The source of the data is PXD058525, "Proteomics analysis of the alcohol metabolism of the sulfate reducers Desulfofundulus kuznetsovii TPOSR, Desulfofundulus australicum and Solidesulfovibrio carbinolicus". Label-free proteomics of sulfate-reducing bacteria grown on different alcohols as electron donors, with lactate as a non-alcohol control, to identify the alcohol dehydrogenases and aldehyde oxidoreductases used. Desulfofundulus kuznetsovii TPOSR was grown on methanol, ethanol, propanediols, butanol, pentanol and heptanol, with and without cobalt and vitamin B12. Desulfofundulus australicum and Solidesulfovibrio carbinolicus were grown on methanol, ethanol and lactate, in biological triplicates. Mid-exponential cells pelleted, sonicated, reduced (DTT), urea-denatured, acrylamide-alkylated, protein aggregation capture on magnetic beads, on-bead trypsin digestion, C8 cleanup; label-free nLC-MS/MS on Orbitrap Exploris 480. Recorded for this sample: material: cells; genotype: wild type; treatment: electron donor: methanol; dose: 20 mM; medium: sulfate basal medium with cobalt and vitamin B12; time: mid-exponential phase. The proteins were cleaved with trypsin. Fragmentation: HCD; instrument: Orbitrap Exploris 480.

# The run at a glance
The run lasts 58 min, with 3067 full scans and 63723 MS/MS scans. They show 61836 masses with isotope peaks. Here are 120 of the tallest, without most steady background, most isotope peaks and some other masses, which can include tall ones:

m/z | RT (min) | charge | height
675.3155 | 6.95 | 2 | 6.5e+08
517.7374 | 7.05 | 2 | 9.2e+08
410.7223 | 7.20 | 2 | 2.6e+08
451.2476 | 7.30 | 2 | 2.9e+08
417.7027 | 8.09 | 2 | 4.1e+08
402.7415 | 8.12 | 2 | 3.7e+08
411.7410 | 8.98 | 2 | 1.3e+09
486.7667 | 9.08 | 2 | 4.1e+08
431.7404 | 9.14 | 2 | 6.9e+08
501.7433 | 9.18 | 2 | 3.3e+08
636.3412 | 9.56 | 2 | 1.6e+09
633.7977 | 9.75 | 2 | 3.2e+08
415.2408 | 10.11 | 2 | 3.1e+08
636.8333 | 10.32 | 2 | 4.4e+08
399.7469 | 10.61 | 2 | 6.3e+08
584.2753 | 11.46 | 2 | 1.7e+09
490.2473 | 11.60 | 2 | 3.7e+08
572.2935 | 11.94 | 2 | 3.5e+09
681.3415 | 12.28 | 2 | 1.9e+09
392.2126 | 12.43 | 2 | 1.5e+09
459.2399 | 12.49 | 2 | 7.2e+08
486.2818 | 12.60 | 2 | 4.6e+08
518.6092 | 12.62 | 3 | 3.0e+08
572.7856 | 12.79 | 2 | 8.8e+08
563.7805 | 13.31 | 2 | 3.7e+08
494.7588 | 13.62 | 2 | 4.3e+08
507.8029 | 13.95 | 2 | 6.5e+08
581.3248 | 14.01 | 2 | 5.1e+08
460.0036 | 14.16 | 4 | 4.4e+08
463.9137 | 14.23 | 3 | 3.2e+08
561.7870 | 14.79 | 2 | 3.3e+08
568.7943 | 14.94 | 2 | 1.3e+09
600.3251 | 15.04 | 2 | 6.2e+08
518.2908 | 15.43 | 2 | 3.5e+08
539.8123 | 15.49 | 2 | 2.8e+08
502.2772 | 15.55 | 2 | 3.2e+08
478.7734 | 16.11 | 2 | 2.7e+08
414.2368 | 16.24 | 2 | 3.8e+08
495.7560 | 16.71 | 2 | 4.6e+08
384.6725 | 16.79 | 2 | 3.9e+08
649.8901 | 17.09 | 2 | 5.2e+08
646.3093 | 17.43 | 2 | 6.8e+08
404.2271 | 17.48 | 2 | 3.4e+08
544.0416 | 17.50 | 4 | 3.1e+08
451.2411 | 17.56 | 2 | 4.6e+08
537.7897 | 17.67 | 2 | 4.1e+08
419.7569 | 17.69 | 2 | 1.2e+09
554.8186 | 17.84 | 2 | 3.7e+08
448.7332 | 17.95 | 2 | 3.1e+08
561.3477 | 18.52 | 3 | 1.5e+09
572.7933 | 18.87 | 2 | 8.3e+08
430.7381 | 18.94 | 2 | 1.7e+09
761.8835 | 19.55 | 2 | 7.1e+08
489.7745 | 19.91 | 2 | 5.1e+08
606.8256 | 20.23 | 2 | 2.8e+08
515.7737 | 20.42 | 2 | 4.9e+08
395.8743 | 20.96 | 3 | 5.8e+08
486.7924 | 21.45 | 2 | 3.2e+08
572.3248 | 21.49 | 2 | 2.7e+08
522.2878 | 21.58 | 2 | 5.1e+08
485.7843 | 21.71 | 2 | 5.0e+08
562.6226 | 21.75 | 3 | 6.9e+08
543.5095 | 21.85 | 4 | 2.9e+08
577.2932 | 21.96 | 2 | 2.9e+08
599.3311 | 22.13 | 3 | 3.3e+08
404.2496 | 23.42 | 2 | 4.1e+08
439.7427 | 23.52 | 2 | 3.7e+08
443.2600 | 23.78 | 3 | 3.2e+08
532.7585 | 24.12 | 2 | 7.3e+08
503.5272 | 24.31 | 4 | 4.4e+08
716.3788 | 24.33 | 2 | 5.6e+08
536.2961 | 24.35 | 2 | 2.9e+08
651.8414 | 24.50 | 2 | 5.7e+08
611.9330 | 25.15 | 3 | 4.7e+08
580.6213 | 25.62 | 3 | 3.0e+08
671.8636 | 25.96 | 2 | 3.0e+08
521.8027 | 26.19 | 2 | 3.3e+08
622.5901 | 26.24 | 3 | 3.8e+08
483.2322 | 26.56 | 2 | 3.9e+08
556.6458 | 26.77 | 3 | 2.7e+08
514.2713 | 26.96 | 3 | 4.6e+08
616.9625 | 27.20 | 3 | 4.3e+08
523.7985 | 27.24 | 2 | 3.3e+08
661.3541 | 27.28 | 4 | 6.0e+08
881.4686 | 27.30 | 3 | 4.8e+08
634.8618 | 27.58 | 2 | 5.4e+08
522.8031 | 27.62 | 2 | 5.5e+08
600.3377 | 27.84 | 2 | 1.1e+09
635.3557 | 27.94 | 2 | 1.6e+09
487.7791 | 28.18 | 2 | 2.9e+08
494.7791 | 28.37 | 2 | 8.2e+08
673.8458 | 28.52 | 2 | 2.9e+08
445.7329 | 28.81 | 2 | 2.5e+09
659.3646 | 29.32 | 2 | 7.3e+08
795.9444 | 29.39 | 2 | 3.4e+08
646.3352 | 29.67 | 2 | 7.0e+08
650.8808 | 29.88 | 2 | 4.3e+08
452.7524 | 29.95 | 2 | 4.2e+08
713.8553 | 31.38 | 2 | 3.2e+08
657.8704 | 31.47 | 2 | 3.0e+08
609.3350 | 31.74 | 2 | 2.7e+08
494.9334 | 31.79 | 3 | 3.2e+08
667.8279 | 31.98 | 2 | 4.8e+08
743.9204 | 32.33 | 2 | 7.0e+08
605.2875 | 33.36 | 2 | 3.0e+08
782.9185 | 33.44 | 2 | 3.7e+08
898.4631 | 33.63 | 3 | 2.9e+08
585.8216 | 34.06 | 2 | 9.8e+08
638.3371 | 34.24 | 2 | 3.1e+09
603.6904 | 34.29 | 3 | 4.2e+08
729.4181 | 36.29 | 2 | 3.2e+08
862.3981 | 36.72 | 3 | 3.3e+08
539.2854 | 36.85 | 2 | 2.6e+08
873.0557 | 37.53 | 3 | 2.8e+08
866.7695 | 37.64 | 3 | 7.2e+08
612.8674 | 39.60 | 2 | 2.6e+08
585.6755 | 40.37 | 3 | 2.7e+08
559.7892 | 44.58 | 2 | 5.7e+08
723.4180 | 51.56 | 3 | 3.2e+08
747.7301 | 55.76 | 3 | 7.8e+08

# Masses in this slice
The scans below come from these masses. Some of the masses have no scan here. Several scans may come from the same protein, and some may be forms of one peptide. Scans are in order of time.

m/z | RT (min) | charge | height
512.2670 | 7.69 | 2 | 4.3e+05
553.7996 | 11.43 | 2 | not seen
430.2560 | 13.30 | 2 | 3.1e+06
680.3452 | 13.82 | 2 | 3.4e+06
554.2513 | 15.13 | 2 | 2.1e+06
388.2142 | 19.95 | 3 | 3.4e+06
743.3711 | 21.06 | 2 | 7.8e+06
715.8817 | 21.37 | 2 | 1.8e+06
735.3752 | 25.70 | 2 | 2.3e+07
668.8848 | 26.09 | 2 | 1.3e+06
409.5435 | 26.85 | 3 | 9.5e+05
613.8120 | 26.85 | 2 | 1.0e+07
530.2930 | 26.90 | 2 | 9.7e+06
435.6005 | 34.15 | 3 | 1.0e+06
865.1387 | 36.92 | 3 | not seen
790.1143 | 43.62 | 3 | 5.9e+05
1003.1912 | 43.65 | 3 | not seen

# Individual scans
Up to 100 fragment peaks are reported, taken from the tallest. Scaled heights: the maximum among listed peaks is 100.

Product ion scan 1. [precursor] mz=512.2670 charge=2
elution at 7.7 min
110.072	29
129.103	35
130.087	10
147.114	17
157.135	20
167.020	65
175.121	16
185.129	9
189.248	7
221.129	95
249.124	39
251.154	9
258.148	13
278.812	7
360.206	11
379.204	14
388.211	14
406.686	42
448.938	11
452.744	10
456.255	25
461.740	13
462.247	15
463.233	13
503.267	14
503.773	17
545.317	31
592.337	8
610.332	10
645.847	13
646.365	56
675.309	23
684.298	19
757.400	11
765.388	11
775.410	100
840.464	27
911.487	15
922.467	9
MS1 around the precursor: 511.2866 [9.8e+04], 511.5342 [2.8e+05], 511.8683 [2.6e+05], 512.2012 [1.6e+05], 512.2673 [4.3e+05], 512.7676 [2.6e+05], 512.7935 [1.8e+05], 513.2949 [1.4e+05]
Peptide call: TFETGKGQR - 0.99
Peak assignments:
m/z 175.121: y1
m/z 221.129: a2
m/z 249.124: b2
m/z 360.206: y3
m/z 379.204: y7-H2O²⁺
m/z 388.211: y7²⁺
m/z 452.744: y8-H2O²⁺
m/z 461.740: y8²⁺
m/z 503.267: p-H2O²⁺
m/z 503.773: p-H2O²⁺ isotope
m/z 545.317: y5
m/z 646.365: y6
m/z 757.400: y7-H2O
m/z 775.410: y7
m/z 922.467: y8

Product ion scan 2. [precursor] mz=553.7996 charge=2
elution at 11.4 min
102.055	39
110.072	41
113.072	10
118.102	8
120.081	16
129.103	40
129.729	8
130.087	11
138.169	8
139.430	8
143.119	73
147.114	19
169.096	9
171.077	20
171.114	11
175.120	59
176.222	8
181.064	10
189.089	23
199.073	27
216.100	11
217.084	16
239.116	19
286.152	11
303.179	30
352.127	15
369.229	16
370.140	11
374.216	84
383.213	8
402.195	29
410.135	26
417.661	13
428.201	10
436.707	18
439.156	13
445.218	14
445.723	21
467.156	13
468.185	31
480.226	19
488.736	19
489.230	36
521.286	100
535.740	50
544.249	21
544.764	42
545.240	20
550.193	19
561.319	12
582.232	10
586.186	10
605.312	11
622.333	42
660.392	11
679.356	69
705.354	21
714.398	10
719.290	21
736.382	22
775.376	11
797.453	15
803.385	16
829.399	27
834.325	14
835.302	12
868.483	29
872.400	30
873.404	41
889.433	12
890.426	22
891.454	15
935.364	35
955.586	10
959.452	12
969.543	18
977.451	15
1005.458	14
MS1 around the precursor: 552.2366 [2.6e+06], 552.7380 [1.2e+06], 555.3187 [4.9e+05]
Peptide call: HTAHVLAMAR - 0.85; alternatively something unlisted - 0.15
Peak assignments:
m/z 110.072: imm. H
m/z 175.120: y1
m/z 239.116: b2
m/z 561.319: y5
m/z 660.392: y6
m/z 797.453: y7
m/z 868.483: y8
m/z 969.543: y9

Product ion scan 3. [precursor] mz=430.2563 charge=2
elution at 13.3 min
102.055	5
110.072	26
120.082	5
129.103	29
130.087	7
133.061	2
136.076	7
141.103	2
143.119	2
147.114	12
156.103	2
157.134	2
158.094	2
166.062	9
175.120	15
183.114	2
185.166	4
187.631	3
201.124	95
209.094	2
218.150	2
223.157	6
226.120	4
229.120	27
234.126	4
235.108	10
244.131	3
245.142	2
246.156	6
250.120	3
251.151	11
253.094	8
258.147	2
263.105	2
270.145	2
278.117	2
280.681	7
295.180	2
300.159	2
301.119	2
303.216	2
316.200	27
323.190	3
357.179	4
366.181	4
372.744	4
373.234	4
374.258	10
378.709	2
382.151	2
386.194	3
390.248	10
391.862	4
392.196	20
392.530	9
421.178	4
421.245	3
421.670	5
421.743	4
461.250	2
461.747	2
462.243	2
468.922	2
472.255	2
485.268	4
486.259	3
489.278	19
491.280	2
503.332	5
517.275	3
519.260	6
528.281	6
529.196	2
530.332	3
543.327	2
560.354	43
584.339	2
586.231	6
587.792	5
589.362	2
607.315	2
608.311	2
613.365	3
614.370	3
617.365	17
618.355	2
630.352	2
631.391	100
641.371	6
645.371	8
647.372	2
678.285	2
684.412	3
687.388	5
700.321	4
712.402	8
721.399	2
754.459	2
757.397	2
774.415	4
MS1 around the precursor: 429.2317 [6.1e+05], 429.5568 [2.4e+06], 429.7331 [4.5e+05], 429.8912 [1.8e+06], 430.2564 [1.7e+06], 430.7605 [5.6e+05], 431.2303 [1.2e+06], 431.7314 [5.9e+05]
Peptide call: DIAGLSKR - 0.99
Peak assignments:
m/z 158.094: y1-NH3
m/z 175.120: y1
m/z 201.124: a2
m/z 229.120: b2
m/z 258.147: internal GLS
m/z 280.681: y5²⁺
m/z 300.159: b3
m/z 303.216: y2
m/z 316.200: y6²⁺
m/z 357.179: b4
m/z 372.744: y7²⁺
m/z 390.248: y3
m/z 421.743: p-NH3²⁺
m/z 503.332: y4
m/z 543.327: y5-NH3
m/z 560.354: y5
m/z 614.370: y6-NH3
m/z 631.391: y6

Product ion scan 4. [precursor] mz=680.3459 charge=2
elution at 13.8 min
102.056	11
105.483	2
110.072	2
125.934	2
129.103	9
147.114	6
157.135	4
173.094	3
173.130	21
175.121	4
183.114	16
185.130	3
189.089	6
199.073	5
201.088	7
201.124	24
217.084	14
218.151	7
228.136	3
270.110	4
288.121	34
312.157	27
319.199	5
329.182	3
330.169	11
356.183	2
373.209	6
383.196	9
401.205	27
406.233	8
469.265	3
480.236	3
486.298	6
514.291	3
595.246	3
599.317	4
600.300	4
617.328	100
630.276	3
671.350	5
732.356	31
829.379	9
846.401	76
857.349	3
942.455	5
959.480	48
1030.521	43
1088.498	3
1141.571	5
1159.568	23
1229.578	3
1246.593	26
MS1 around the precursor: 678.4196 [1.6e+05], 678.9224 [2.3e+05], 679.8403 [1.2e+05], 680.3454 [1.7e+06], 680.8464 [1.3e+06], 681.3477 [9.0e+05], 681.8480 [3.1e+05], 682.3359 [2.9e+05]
Peptide call: ISEALNDPNSTAK - 0.99
Peak assignments:
m/z 102.056: imm. E
m/z 129.103: y1-H2O
m/z 147.114: y1
m/z 157.135: internal AL-CO
m/z 173.094: internal TA
m/z 173.130: a2
m/z 183.114: b2-H2O
m/z 185.130: internal AL
m/z 189.089: internal ST
m/z 199.073: internal SE-H2O
m/z 201.088: internal EA
m/z 201.124: b2
m/z 217.084: internal SE
m/z 218.151: y2
m/z 228.136: internal LN
m/z 270.110: internal SEA-H2O
m/z 288.121: internal SEA
m/z 312.157: b3-H2O
m/z 319.199: y3
m/z 330.169: b3
m/z 373.209: a4
m/z 383.196: b4-H2O
m/z 401.205: b4
m/z 406.233: y4
m/z 486.298: a5
m/z 514.291: b5
m/z 599.317: y6-H2O
m/z 600.300: y6-NH3
m/z 617.328: y6
m/z 732.356: y7
m/z 829.379: y8-NH3
m/z 846.401: y8
m/z 942.455: y9-NH3
m/z 959.480: y9
m/z 1030.521: y10
m/z 1159.568: y11
m/z 1229.578: y12-NH3
m/z 1246.593: y12

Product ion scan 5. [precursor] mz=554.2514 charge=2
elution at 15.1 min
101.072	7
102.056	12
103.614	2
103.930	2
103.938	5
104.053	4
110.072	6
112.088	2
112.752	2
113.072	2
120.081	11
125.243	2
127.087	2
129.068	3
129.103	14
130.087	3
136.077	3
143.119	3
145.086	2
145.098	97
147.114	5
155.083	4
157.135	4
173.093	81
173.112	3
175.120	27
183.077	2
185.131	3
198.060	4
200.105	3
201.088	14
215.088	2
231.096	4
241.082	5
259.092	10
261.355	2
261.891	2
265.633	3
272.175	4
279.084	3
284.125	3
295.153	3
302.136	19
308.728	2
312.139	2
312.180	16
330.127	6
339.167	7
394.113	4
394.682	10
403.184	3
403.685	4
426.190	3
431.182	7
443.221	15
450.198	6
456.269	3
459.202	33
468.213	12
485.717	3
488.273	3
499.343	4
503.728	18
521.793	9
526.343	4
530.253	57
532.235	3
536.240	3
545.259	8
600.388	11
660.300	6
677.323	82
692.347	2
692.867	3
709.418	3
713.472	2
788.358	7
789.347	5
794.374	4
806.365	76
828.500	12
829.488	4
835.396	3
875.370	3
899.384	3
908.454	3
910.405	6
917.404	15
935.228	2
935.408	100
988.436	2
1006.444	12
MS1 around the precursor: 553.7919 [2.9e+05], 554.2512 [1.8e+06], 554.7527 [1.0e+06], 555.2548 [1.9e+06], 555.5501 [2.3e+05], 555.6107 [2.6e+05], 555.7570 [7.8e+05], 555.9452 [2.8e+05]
Peptide call: TAEEFSMHR - 0.99
Peak assignments:
m/z 102.056: imm. E
m/z 104.053: imm. M
m/z 110.072: imm. H
m/z 112.088: imm. R-NH3
m/z 120.081: imm. F
m/z 145.098: a2
m/z 155.083: b2-H2O
m/z 173.093: b2
m/z 175.120: y1
m/z 183.077: internal AE-H2O
m/z 201.088: internal AE
m/z 241.082: internal EE-H2O
m/z 259.092: internal EE
m/z 265.633: y4²⁺
m/z 284.125: b3-H2O
m/z 295.153: y2-NH3
m/z 302.136: b3
m/z 312.180: y2
m/z 339.167: y5²⁺
m/z 394.682: y6-H2O²⁺
m/z 403.184: a4
m/z 403.685: y6²⁺
m/z 426.190: y3-NH3
m/z 431.182: b4
m/z 443.221: y3
m/z 459.202: y7-H2O²⁺
m/z 468.213: y7²⁺
m/z 503.728: y8²⁺
m/z 530.253: y4
m/z 660.300: y5-NH3
m/z 677.323: y5
m/z 788.358: y6-H2O
m/z 806.365: y6
m/z 917.404: y7-H2O
m/z 935.408: y7
m/z 988.436: y8-H2O
m/z 1006.444: y8
Probable co-eluting peptide: M[Oxidation]MDITKVPR (2+, m/z 553.79): y2 272.175, b2 279.084, b3 394.113, y5 600.388, y6 713.472, y7 828.500

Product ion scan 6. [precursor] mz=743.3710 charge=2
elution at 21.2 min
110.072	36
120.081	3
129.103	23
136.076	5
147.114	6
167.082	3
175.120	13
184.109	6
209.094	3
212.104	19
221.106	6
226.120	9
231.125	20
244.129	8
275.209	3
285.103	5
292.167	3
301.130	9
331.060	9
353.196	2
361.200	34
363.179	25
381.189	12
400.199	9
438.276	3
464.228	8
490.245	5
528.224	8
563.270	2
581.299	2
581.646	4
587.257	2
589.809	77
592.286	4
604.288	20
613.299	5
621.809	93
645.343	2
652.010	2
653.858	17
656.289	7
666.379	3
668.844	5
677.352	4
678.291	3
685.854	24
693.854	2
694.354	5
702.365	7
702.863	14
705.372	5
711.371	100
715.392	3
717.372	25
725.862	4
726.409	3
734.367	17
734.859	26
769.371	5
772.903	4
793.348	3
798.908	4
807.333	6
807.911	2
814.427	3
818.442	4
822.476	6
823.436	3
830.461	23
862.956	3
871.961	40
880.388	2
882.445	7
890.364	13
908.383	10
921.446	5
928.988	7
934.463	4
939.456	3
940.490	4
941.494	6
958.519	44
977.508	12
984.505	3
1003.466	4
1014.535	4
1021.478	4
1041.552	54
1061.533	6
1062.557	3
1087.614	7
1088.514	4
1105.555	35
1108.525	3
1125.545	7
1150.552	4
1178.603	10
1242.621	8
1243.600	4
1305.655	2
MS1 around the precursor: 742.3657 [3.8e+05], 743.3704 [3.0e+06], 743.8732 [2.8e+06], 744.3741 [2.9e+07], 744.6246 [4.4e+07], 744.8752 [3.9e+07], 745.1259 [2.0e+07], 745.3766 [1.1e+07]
Peptide call: DKHM[Oxidation]QLLNEWR - 0.99
Peak assignments:
m/z 110.072: imm. H
m/z 175.120: y1
m/z 226.120: b2-H2O
m/z 244.129: b2
m/z 285.103: internal HM[Oxidation]
m/z 353.196: a3
m/z 361.200: y2
m/z 363.179: b3-H2O
m/z 381.189: b3
m/z 464.228: b4-CH4SO
m/z 490.245: y3
m/z 528.224: b4
m/z 563.270: b9²⁺
m/z 587.257: y4-NH3
m/z 589.809: y9-CH4SO²⁺
m/z 592.286: b5-CH4SO
m/z 604.288: y4
m/z 613.299: y9-NH3²⁺
m/z 621.809: y9²⁺
m/z 653.858: y10-CH4SO²⁺
m/z 656.289: b5
m/z 677.352: y10-NH3²⁺
m/z 685.854: y10²⁺
m/z 705.372: b6-CH4SO
m/z 711.371: p-CH4SO²⁺
m/z 717.372: y5
m/z 734.367: p-H2O²⁺
m/z 734.859: p-NH3²⁺
m/z 769.371: b6
m/z 830.461: y6
m/z 882.445: b7
m/z 941.494: y7-NH3
m/z 958.519: y7
m/z 1041.552: y8-CH4SO
m/z 1088.514: y8-NH3
m/z 1105.555: y8
m/z 1108.525: b9-NH3
m/z 1125.545: b9
m/z 1242.621: y9

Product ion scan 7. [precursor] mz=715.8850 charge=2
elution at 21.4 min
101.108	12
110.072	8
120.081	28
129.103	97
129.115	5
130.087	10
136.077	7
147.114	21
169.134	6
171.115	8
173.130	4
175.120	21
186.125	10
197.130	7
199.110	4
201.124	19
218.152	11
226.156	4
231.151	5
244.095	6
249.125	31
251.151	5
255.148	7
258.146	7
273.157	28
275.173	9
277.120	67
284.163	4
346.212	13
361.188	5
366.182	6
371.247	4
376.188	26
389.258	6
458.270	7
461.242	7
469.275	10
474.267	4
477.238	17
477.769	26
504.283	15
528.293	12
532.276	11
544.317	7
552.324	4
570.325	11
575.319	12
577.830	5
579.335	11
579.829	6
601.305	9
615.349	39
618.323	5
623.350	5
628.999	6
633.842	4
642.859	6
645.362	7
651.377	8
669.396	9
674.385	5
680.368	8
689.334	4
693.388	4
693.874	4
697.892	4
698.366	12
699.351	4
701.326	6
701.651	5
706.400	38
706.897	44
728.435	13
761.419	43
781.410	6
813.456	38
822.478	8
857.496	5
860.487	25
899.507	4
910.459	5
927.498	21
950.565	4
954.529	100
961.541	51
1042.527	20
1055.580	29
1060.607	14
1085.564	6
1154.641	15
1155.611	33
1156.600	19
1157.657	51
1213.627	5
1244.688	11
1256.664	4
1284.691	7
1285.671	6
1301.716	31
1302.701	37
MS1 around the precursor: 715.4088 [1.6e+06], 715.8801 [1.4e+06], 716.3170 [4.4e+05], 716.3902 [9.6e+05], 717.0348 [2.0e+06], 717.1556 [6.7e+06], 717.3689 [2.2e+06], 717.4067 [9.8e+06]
Peptide call: FEVTPELPKDQK - 0.99
Peak assignments:
m/z 101.108: imm. K
m/z 120.081: imm. F
m/z 129.103: y1-H2O
m/z 130.087: y1-NH3
m/z 147.114: y1
m/z 249.125: a2
m/z 258.146: y2-NH3
m/z 275.173: y2
m/z 277.120: b2
m/z 376.188: b3
m/z 477.238: b4
m/z 477.769: y8²⁺
m/z 528.293: y9²⁺
m/z 577.830: y10²⁺
m/z 615.349: y5
m/z 633.842: y11-NH3²⁺
m/z 680.368: internal PELPKD
m/z 728.435: y6
m/z 954.529: y8
m/z 1055.580: y9
m/z 1154.641: y10
m/z 1156.600: b10
Probable co-eluting peptide: KGSPVTVSVTLGER (2+, m/z 715.41): y1 175.120, b2 186.125, b3 273.157, y3 361.188, y4 474.267, b6 570.325, y5 575.319, b7 669.396, y6 674.385, y7 761.419, y8 860.487, y9 961.541, y10 1060.607, y11 1157.657, y12 1244.688, y13 1301.716

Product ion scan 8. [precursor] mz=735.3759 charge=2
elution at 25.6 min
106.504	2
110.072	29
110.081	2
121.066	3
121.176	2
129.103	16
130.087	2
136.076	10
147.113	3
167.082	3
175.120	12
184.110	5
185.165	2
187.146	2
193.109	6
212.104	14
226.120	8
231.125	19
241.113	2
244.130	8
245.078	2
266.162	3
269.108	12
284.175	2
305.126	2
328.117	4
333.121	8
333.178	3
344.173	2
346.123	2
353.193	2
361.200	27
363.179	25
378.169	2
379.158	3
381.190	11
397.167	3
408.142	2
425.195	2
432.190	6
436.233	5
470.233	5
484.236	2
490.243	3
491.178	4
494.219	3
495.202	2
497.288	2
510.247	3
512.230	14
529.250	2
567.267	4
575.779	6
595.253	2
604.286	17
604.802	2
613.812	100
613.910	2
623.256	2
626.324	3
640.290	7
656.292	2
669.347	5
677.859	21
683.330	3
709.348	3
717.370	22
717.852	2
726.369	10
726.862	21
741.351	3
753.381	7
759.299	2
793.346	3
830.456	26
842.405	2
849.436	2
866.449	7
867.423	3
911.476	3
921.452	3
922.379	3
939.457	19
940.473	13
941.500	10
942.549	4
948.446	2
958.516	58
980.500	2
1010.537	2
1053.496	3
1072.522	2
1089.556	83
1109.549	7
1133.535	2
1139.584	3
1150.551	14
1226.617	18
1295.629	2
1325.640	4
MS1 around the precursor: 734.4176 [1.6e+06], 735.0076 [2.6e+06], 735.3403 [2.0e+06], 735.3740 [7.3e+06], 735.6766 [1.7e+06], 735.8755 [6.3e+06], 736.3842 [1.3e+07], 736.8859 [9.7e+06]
Against scan 6, the neutral mass is about 15.99 Da lighter. Recurring here: scan 6's b3, y1, y2, y3, y4, y5, y6 and y7. Moved by the same mass: scan 6's b4 to 512.230, b5 to 640.290, b6 to 753.381, b9 to 1109.549, y8 to 1089.556.
Peptide call: DKHMQLLNEWR - 0.99
Peak assignments:
m/z 110.072: imm. H
m/z 175.120: y1
m/z 226.120: b2-H2O
m/z 241.113: internal HM-CO
m/z 244.130: b2
m/z 266.162: internal KH
m/z 269.108: internal HM
m/z 344.173: y2-NH3
m/z 353.193: a3
m/z 361.200: y2
m/z 363.179: b3-H2O
m/z 381.190: b3
m/z 397.167: internal HMQ
m/z 484.236: a4
m/z 490.243: y3
m/z 494.219: b4-H2O
m/z 495.202: b4-NH3
m/z 512.230: b4
m/z 604.286: y4
m/z 604.802: y9-H2O²⁺
m/z 613.812: y9²⁺
m/z 640.290: b5
m/z 669.347: y10-NH3²⁺
m/z 677.859: y10²⁺
m/z 717.370: y5
m/z 726.369: p-H2O²⁺
m/z 726.862: p-NH3²⁺
m/z 753.381: b6
m/z 830.456: y6
m/z 849.436: b7-NH3
m/z 958.516: y7
m/z 980.500: b8
m/z 1072.522: y8-NH3
m/z 1089.556: y8
m/z 1109.549: b9
m/z 1226.617: y9
m/z 1295.629: b10

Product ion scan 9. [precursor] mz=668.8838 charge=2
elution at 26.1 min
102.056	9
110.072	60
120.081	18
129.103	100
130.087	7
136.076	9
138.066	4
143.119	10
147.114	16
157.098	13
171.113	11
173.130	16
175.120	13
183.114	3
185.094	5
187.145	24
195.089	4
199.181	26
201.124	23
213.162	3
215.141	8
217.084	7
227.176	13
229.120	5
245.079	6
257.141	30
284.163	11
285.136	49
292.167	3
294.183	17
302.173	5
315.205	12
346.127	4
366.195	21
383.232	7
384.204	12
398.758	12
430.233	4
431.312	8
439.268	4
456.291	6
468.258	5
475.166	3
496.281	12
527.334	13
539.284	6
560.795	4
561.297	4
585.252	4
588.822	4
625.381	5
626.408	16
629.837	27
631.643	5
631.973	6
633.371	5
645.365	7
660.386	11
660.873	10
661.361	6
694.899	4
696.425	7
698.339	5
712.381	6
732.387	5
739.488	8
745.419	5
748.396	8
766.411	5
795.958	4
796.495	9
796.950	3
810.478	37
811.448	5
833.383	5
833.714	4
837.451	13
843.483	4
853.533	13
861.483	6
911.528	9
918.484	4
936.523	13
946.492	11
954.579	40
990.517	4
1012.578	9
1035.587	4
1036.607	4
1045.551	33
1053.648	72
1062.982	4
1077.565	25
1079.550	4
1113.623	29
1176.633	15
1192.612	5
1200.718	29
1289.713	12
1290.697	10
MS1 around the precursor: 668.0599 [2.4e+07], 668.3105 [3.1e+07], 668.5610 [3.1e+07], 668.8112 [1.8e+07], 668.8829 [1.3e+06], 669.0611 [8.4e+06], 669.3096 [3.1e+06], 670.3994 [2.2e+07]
Peptide call: SLTVVATNQLYK - 0.90
Peak assignments:
m/z 129.103: y1-H2O
m/z 130.087: y1-NH3
m/z 136.076: imm. Y
m/z 147.114: y1
m/z 173.130: a2
m/z 183.114: b2-H2O
m/z 201.124: b2
m/z 284.163: b3-H2O
m/z 292.167: y2-H2O
m/z 302.173: b3
m/z 383.232: b4-H2O
m/z 748.396: y6-H2O
m/z 766.411: y6
m/z 837.451: y7
m/z 936.523: y8
m/z 1035.587: y9
Probable co-eluting peptide: IGDETTVIVSEIDSDKRK (3+, m/z 669.02): b2 171.113, y3 431.312, y5 633.371, y7 861.483, y9 1077.565, y10 1176.633, y11 1289.713

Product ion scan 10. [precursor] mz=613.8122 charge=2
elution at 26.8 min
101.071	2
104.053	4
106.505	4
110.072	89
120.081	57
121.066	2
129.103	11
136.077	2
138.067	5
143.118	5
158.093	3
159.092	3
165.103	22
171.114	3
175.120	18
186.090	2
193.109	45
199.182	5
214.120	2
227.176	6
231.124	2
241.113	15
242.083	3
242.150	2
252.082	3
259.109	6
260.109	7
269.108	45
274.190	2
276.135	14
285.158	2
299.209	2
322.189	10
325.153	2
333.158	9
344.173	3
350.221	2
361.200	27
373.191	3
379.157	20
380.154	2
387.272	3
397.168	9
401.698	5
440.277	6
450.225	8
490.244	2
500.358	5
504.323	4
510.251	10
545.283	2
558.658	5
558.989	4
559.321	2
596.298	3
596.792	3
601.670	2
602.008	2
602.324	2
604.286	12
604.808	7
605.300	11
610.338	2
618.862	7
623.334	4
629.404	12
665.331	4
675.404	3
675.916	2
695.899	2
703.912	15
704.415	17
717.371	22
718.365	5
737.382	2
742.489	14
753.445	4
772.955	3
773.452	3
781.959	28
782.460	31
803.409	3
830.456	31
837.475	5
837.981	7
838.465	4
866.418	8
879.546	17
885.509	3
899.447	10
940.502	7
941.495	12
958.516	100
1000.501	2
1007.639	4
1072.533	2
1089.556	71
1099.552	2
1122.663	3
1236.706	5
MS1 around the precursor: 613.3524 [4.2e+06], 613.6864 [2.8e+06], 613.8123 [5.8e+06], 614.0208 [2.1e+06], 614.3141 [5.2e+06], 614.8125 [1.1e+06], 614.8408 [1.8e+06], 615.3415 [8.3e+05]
Relative to scan 8, this peptide measures about 243.13 Da lighter. Shared peaks include that scan's y1, y2, y3, y4, y5, y6, y7 and y8. Moved by the same mass: that scan's b4 to 269.108 (b2 here), b5 to 397.168 (b3 here), b6 to 510.251 (b4 here), b8 to 737.382 (b6 here), b9 to 866.418 (b7 here).
Peptide call: HMQLLNEWR - 0.99
Peak assignments:
m/z 101.071: imm. Q
m/z 104.053: imm. M
m/z 110.072: imm. H
m/z 158.093: y1-NH3
m/z 159.092: imm. W
m/z 175.120: y1
m/z 199.182: internal LL-CO
m/z 227.176: internal LL
m/z 241.113: a2
m/z 242.150: internal QL
m/z 260.109: internal MQ
m/z 269.108: b2
m/z 344.173: y2-NH3
m/z 361.200: y2
m/z 373.191: internal MQL
m/z 379.157: b3-H2O
m/z 397.168: b3
m/z 490.244: y3
m/z 510.251: b4
m/z 545.283: y8²⁺
m/z 604.286: y4
m/z 604.808: p-H2O²⁺
m/z 605.300: p-NH3²⁺
m/z 623.334: b5
m/z 717.371: y5
m/z 737.382: b6
m/z 830.456: y6
m/z 866.418: b7
m/z 940.502: y7-H2O
m/z 941.495: y7-NH3
m/z 958.516: y7
m/z 1072.533: y8-NH3
m/z 1089.556: y8
Probable co-eluting peptide: FQGVGINDKHIEIIVR (3+, m/z 613.35): y2 274.190, b2 276.135, b3 333.158, y3 387.272, y4 500.358, y5 629.404, y6 742.489, y7 879.546, y8 1007.639, y9 1122.663, y10 1236.706

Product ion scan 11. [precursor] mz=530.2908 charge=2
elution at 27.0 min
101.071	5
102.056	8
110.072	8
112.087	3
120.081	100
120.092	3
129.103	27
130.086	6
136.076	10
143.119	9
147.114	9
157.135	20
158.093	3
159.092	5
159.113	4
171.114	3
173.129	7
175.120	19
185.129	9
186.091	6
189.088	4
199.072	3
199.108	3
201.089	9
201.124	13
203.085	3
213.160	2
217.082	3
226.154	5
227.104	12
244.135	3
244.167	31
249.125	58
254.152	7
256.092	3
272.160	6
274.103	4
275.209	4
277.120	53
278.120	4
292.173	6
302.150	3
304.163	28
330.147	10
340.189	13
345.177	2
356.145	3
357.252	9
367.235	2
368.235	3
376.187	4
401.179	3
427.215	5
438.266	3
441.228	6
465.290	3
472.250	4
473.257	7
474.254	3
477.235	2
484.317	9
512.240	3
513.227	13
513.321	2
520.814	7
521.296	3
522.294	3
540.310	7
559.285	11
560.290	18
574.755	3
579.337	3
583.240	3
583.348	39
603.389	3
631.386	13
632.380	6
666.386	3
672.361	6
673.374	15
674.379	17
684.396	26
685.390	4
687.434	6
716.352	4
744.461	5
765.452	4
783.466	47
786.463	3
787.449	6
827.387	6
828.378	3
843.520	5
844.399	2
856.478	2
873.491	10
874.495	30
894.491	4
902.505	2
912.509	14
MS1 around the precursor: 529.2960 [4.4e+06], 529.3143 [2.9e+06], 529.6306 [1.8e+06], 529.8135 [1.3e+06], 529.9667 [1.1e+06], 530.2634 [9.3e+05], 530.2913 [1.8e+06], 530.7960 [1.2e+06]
Relative to scan 7, this peptide measures about 371.19 Da lighter. The peaks in common include scan 7's b2, b3, b4 and y1. Shifted by that mass: that scan's y5 to 244.167 (y2 here), y6 to 357.252 (y3 here), y8 to 583.348 (y5 here), y9 to 684.396 (y6 here), y10 to 783.466 (y7 here).
Peptide call: FEVTPELPK - 0.99
Peak assignments:
m/z 102.056: imm. E
m/z 120.081: imm. F
m/z 129.103: y1-H2O
m/z 130.086: y1-NH3
m/z 147.114: y1
m/z 171.114: internal TP-CO
m/z 173.129: internal VT-CO
m/z 199.108: internal TP
m/z 201.124: internal VT
m/z 226.154: y2-H2O
m/z 227.104: internal PE
m/z 244.167: y2
m/z 249.125: a2
m/z 277.120: b2
m/z 340.189: internal PEL
m/z 357.252: y3
m/z 376.187: b3
m/z 477.235: b4
m/z 583.348: y5
m/z 666.386: y6-H2O
m/z 684.396: y6
m/z 765.452: y7-H2O
m/z 783.466: y7
m/z 894.491: y8-H2O
m/z 912.509: y8

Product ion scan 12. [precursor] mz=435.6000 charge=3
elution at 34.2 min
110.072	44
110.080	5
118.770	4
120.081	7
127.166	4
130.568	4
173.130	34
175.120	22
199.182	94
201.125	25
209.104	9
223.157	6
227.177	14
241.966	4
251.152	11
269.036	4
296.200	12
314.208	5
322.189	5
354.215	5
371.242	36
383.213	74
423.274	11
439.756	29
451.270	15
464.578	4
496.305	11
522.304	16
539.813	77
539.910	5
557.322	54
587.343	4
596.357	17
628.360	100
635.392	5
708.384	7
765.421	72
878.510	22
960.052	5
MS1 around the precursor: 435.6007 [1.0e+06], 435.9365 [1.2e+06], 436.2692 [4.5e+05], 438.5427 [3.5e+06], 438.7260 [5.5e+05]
Peptide call: LISLLHAWPVR - 0.99
Peak assignments:
m/z 110.072: imm. H
m/z 173.130: internal IS-CO
m/z 175.120: y1
m/z 199.182: a2
m/z 201.125: internal IS
m/z 209.104: internal HA
m/z 223.157: internal LH-CO
m/z 227.177: b2
m/z 251.152: internal LH
m/z 296.200: b3-H2O
m/z 314.208: b3
m/z 322.189: internal LHA
m/z 354.215: y3-NH3
m/z 371.242: y3
m/z 383.213: y6²⁺
m/z 439.756: y7²⁺
m/z 451.270: internal SLLH
m/z 539.813: y9²⁺
m/z 557.322: y4
m/z 596.357: y10²⁺
m/z 628.360: y5
m/z 765.421: y6
m/z 878.510: y7

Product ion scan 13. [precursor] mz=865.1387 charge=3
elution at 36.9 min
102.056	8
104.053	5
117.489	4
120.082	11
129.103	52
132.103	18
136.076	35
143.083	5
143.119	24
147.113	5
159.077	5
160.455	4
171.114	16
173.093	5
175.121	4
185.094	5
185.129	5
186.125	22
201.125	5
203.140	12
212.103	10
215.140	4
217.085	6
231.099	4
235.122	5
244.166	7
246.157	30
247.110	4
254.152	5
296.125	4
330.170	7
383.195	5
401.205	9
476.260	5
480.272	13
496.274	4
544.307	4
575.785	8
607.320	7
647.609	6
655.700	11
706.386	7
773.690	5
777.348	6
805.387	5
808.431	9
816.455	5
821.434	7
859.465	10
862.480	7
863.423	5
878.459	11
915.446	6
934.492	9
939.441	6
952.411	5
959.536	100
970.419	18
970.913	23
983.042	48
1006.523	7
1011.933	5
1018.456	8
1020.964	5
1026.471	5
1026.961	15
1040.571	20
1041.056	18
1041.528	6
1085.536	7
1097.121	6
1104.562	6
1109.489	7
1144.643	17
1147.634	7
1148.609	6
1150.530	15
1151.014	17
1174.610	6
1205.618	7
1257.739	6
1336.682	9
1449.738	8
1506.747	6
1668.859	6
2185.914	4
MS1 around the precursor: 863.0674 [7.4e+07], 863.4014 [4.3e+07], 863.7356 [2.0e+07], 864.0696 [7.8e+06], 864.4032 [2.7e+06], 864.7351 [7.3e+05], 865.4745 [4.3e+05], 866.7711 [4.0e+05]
Peptide call: GLETIDPHAAVTMLGKPGVVFVDAR - 0.99
Peak assignments:
m/z 102.056: imm. E
m/z 104.053: imm. M
m/z 120.082: imm. F
m/z 143.083: internal AA
m/z 143.119: a2
m/z 171.114: b2
m/z 175.121: y1
m/z 186.125: internal GK
m/z 201.125: internal VT
m/z 215.140: internal TI
m/z 231.099: internal ET
m/z 246.157: y2
m/z 254.152: internal PGV
m/z 330.170: internal TID
m/z 383.195: b4-H2O
m/z 401.205: b4
m/z 476.260: internal PHAAV
m/z 480.272: y9²⁺
m/z 496.274: b5-H2O
m/z 544.307: y10²⁺
m/z 607.320: y5
m/z 706.386: y6
m/z 808.431: y23³⁺
m/z 859.465: p-NH3³⁺
m/z 862.480: y8
m/z 863.423: b8
m/z 959.536: y9
m/z 983.042: y19²⁺
m/z 1040.571: y20²⁺
m/z 1104.562: b11
m/z 1144.643: y11
m/z 1147.634: y22²⁺
m/z 1174.610: b23²⁺
m/z 1205.618: b12
m/z 1257.739: y12
m/z 1336.682: b13
m/z 1449.738: b14
m/z 1506.747: b15

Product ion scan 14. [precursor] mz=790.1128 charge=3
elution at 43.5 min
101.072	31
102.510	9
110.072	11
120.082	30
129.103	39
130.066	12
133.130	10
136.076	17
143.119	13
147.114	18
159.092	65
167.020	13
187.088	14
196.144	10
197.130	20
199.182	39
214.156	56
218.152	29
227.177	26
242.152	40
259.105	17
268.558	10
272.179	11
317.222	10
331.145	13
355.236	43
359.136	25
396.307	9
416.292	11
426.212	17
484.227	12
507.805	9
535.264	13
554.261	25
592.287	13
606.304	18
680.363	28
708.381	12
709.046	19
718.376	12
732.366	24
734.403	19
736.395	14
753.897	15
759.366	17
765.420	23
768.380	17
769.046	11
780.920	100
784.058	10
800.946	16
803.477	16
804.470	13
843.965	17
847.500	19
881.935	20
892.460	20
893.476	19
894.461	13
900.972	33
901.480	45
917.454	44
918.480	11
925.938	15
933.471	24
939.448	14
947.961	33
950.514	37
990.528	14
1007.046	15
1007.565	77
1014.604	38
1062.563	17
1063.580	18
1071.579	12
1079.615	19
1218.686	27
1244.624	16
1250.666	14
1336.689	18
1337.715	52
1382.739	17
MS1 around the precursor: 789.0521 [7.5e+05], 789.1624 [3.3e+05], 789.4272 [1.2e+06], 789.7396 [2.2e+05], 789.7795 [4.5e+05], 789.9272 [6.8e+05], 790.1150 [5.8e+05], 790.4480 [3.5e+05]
Peptide call: LLQLVNSAFYGFPVKVDTLSR picked at isotope +1 - 0.90
Peak assignments:
m/z 101.072: imm. Q
m/z 120.082: imm. F
m/z 136.076: imm. Y
m/z 199.182: a2
m/z 227.177: b2
m/z 355.236: b3
m/z 507.805: y9²⁺
m/z 892.460: y16-NH3²⁺
m/z 900.972: y16²⁺
m/z 901.480: y16²⁺ isotope
m/z 950.514: y17²⁺
m/z 1007.046: y18²⁺
m/z 1014.604: y9
m/z 1062.563: y19-NH3²⁺
m/z 1218.686: y11
m/z 1336.689: b12-NH3

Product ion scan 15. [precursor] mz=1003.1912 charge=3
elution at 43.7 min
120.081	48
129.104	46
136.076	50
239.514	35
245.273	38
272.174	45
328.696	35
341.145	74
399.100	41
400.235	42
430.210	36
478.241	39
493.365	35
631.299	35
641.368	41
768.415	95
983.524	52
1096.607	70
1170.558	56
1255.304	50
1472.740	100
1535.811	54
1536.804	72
Peptide call: METTLDEQGRVVIPQDVLNDLGLAPGAR - 0.60; alternatively something unlisted - 0.40
Peak assignments:
m/z 341.145: internal PQD
m/z 400.235: y4
m/z 641.368: y7
m/z 768.415: y15²⁺
m/z 983.524: y10
m/z 1096.607: y11
m/z 1472.740: b13
m/z 1535.811: y15
m/z 1536.804: y15 isotope

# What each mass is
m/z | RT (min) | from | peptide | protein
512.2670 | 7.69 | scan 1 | TFETGKGQR | histidine kinase (A0A4P6HMD4)
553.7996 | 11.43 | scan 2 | HTAHVLAMAR | Phosphohydrolase (A0A4P6HHQ5)
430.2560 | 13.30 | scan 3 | DIAGLSKR | AbrB family transcriptional regulator (A0A4P6HF99)
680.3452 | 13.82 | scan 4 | ISEALNDPNSTAK | Phosphohydrolase (A0A4P6HHQ5)
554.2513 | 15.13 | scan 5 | TAEEFSMHR | Rhodanese-like domain-containing protein (A0A4P6HL80)
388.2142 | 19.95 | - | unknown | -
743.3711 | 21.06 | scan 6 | DKHM[Oxidation]QLLNEWR | Cytochrome C (A0A4P6I522)
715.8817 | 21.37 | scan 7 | FEVTPELPKDQK | Cytochrome C (A0A4P6I522)
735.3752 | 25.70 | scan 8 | DKHMQLLNEWR | Cytochrome C (A0A4P6I522)
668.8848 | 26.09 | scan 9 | SLTVVATNQLYK | histidine kinase (A0A4P6HMD4)
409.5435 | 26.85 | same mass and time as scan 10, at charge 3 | HMQLLNEWR | Cytochrome C (A0A4P6I522)
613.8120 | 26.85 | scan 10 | HMQLLNEWR | Cytochrome C (A0A4P6I522)
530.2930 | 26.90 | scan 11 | FEVTPELPK | Cytochrome C (A0A4P6I522)
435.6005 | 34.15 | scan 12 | LISLLHAWPVR | Phosphohydrolase (A0A4P6HHQ5)
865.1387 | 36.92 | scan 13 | GLETIDPHAAVTMLGKPGVVFVDAR | Rhodanese-like domain-containing protein (A0A4P6HL80)
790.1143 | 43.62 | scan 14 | LLQLVNSAFYGFPVKVDTLSR picked at isotope +1 | Phosphohydrolase (A0A4P6HHQ5)
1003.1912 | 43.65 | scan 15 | METTLDEQGRVVIPQDVLNDLGLAPGAR (uncertain) | AbrB family transcriptional regulator (A0A4P6HF99), if the peptide is right

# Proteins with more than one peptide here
- Scans 1 and 9: 2 peptides of histidine kinase (C3Y92_14605, A0A4P6HMD4, Solidesulfovibrio carbinolicus). These scans cover residues 192-203 and 233-241 of its 642 residues.
- Scans 2, 4, 12 and 14: 4 peptides of Phosphohydrolase (C3Y92_01670, A0A4P6HHQ5, Solidesulfovibrio carbinolicus). These scans cover residues 52-62, 176-188, 204-224 and 312-321 of its 439 residues.
- Scans 5 and 13: 2 peptides of Rhodanese-like domain-containing protein (C3Y92_12185, A0A4P6HL80, Solidesulfovibrio carbinolicus). These scans cover residues 56-89 of its 168 residues.
- Scans 6, 7, 8, 10 and 11: 4 peptides of Cytochrome C (C3Y92_18545, A0A4P6I522, Solidesulfovibrio carbinolicus). These scans cover residues 30-41 and 52-62 of its 138 residues.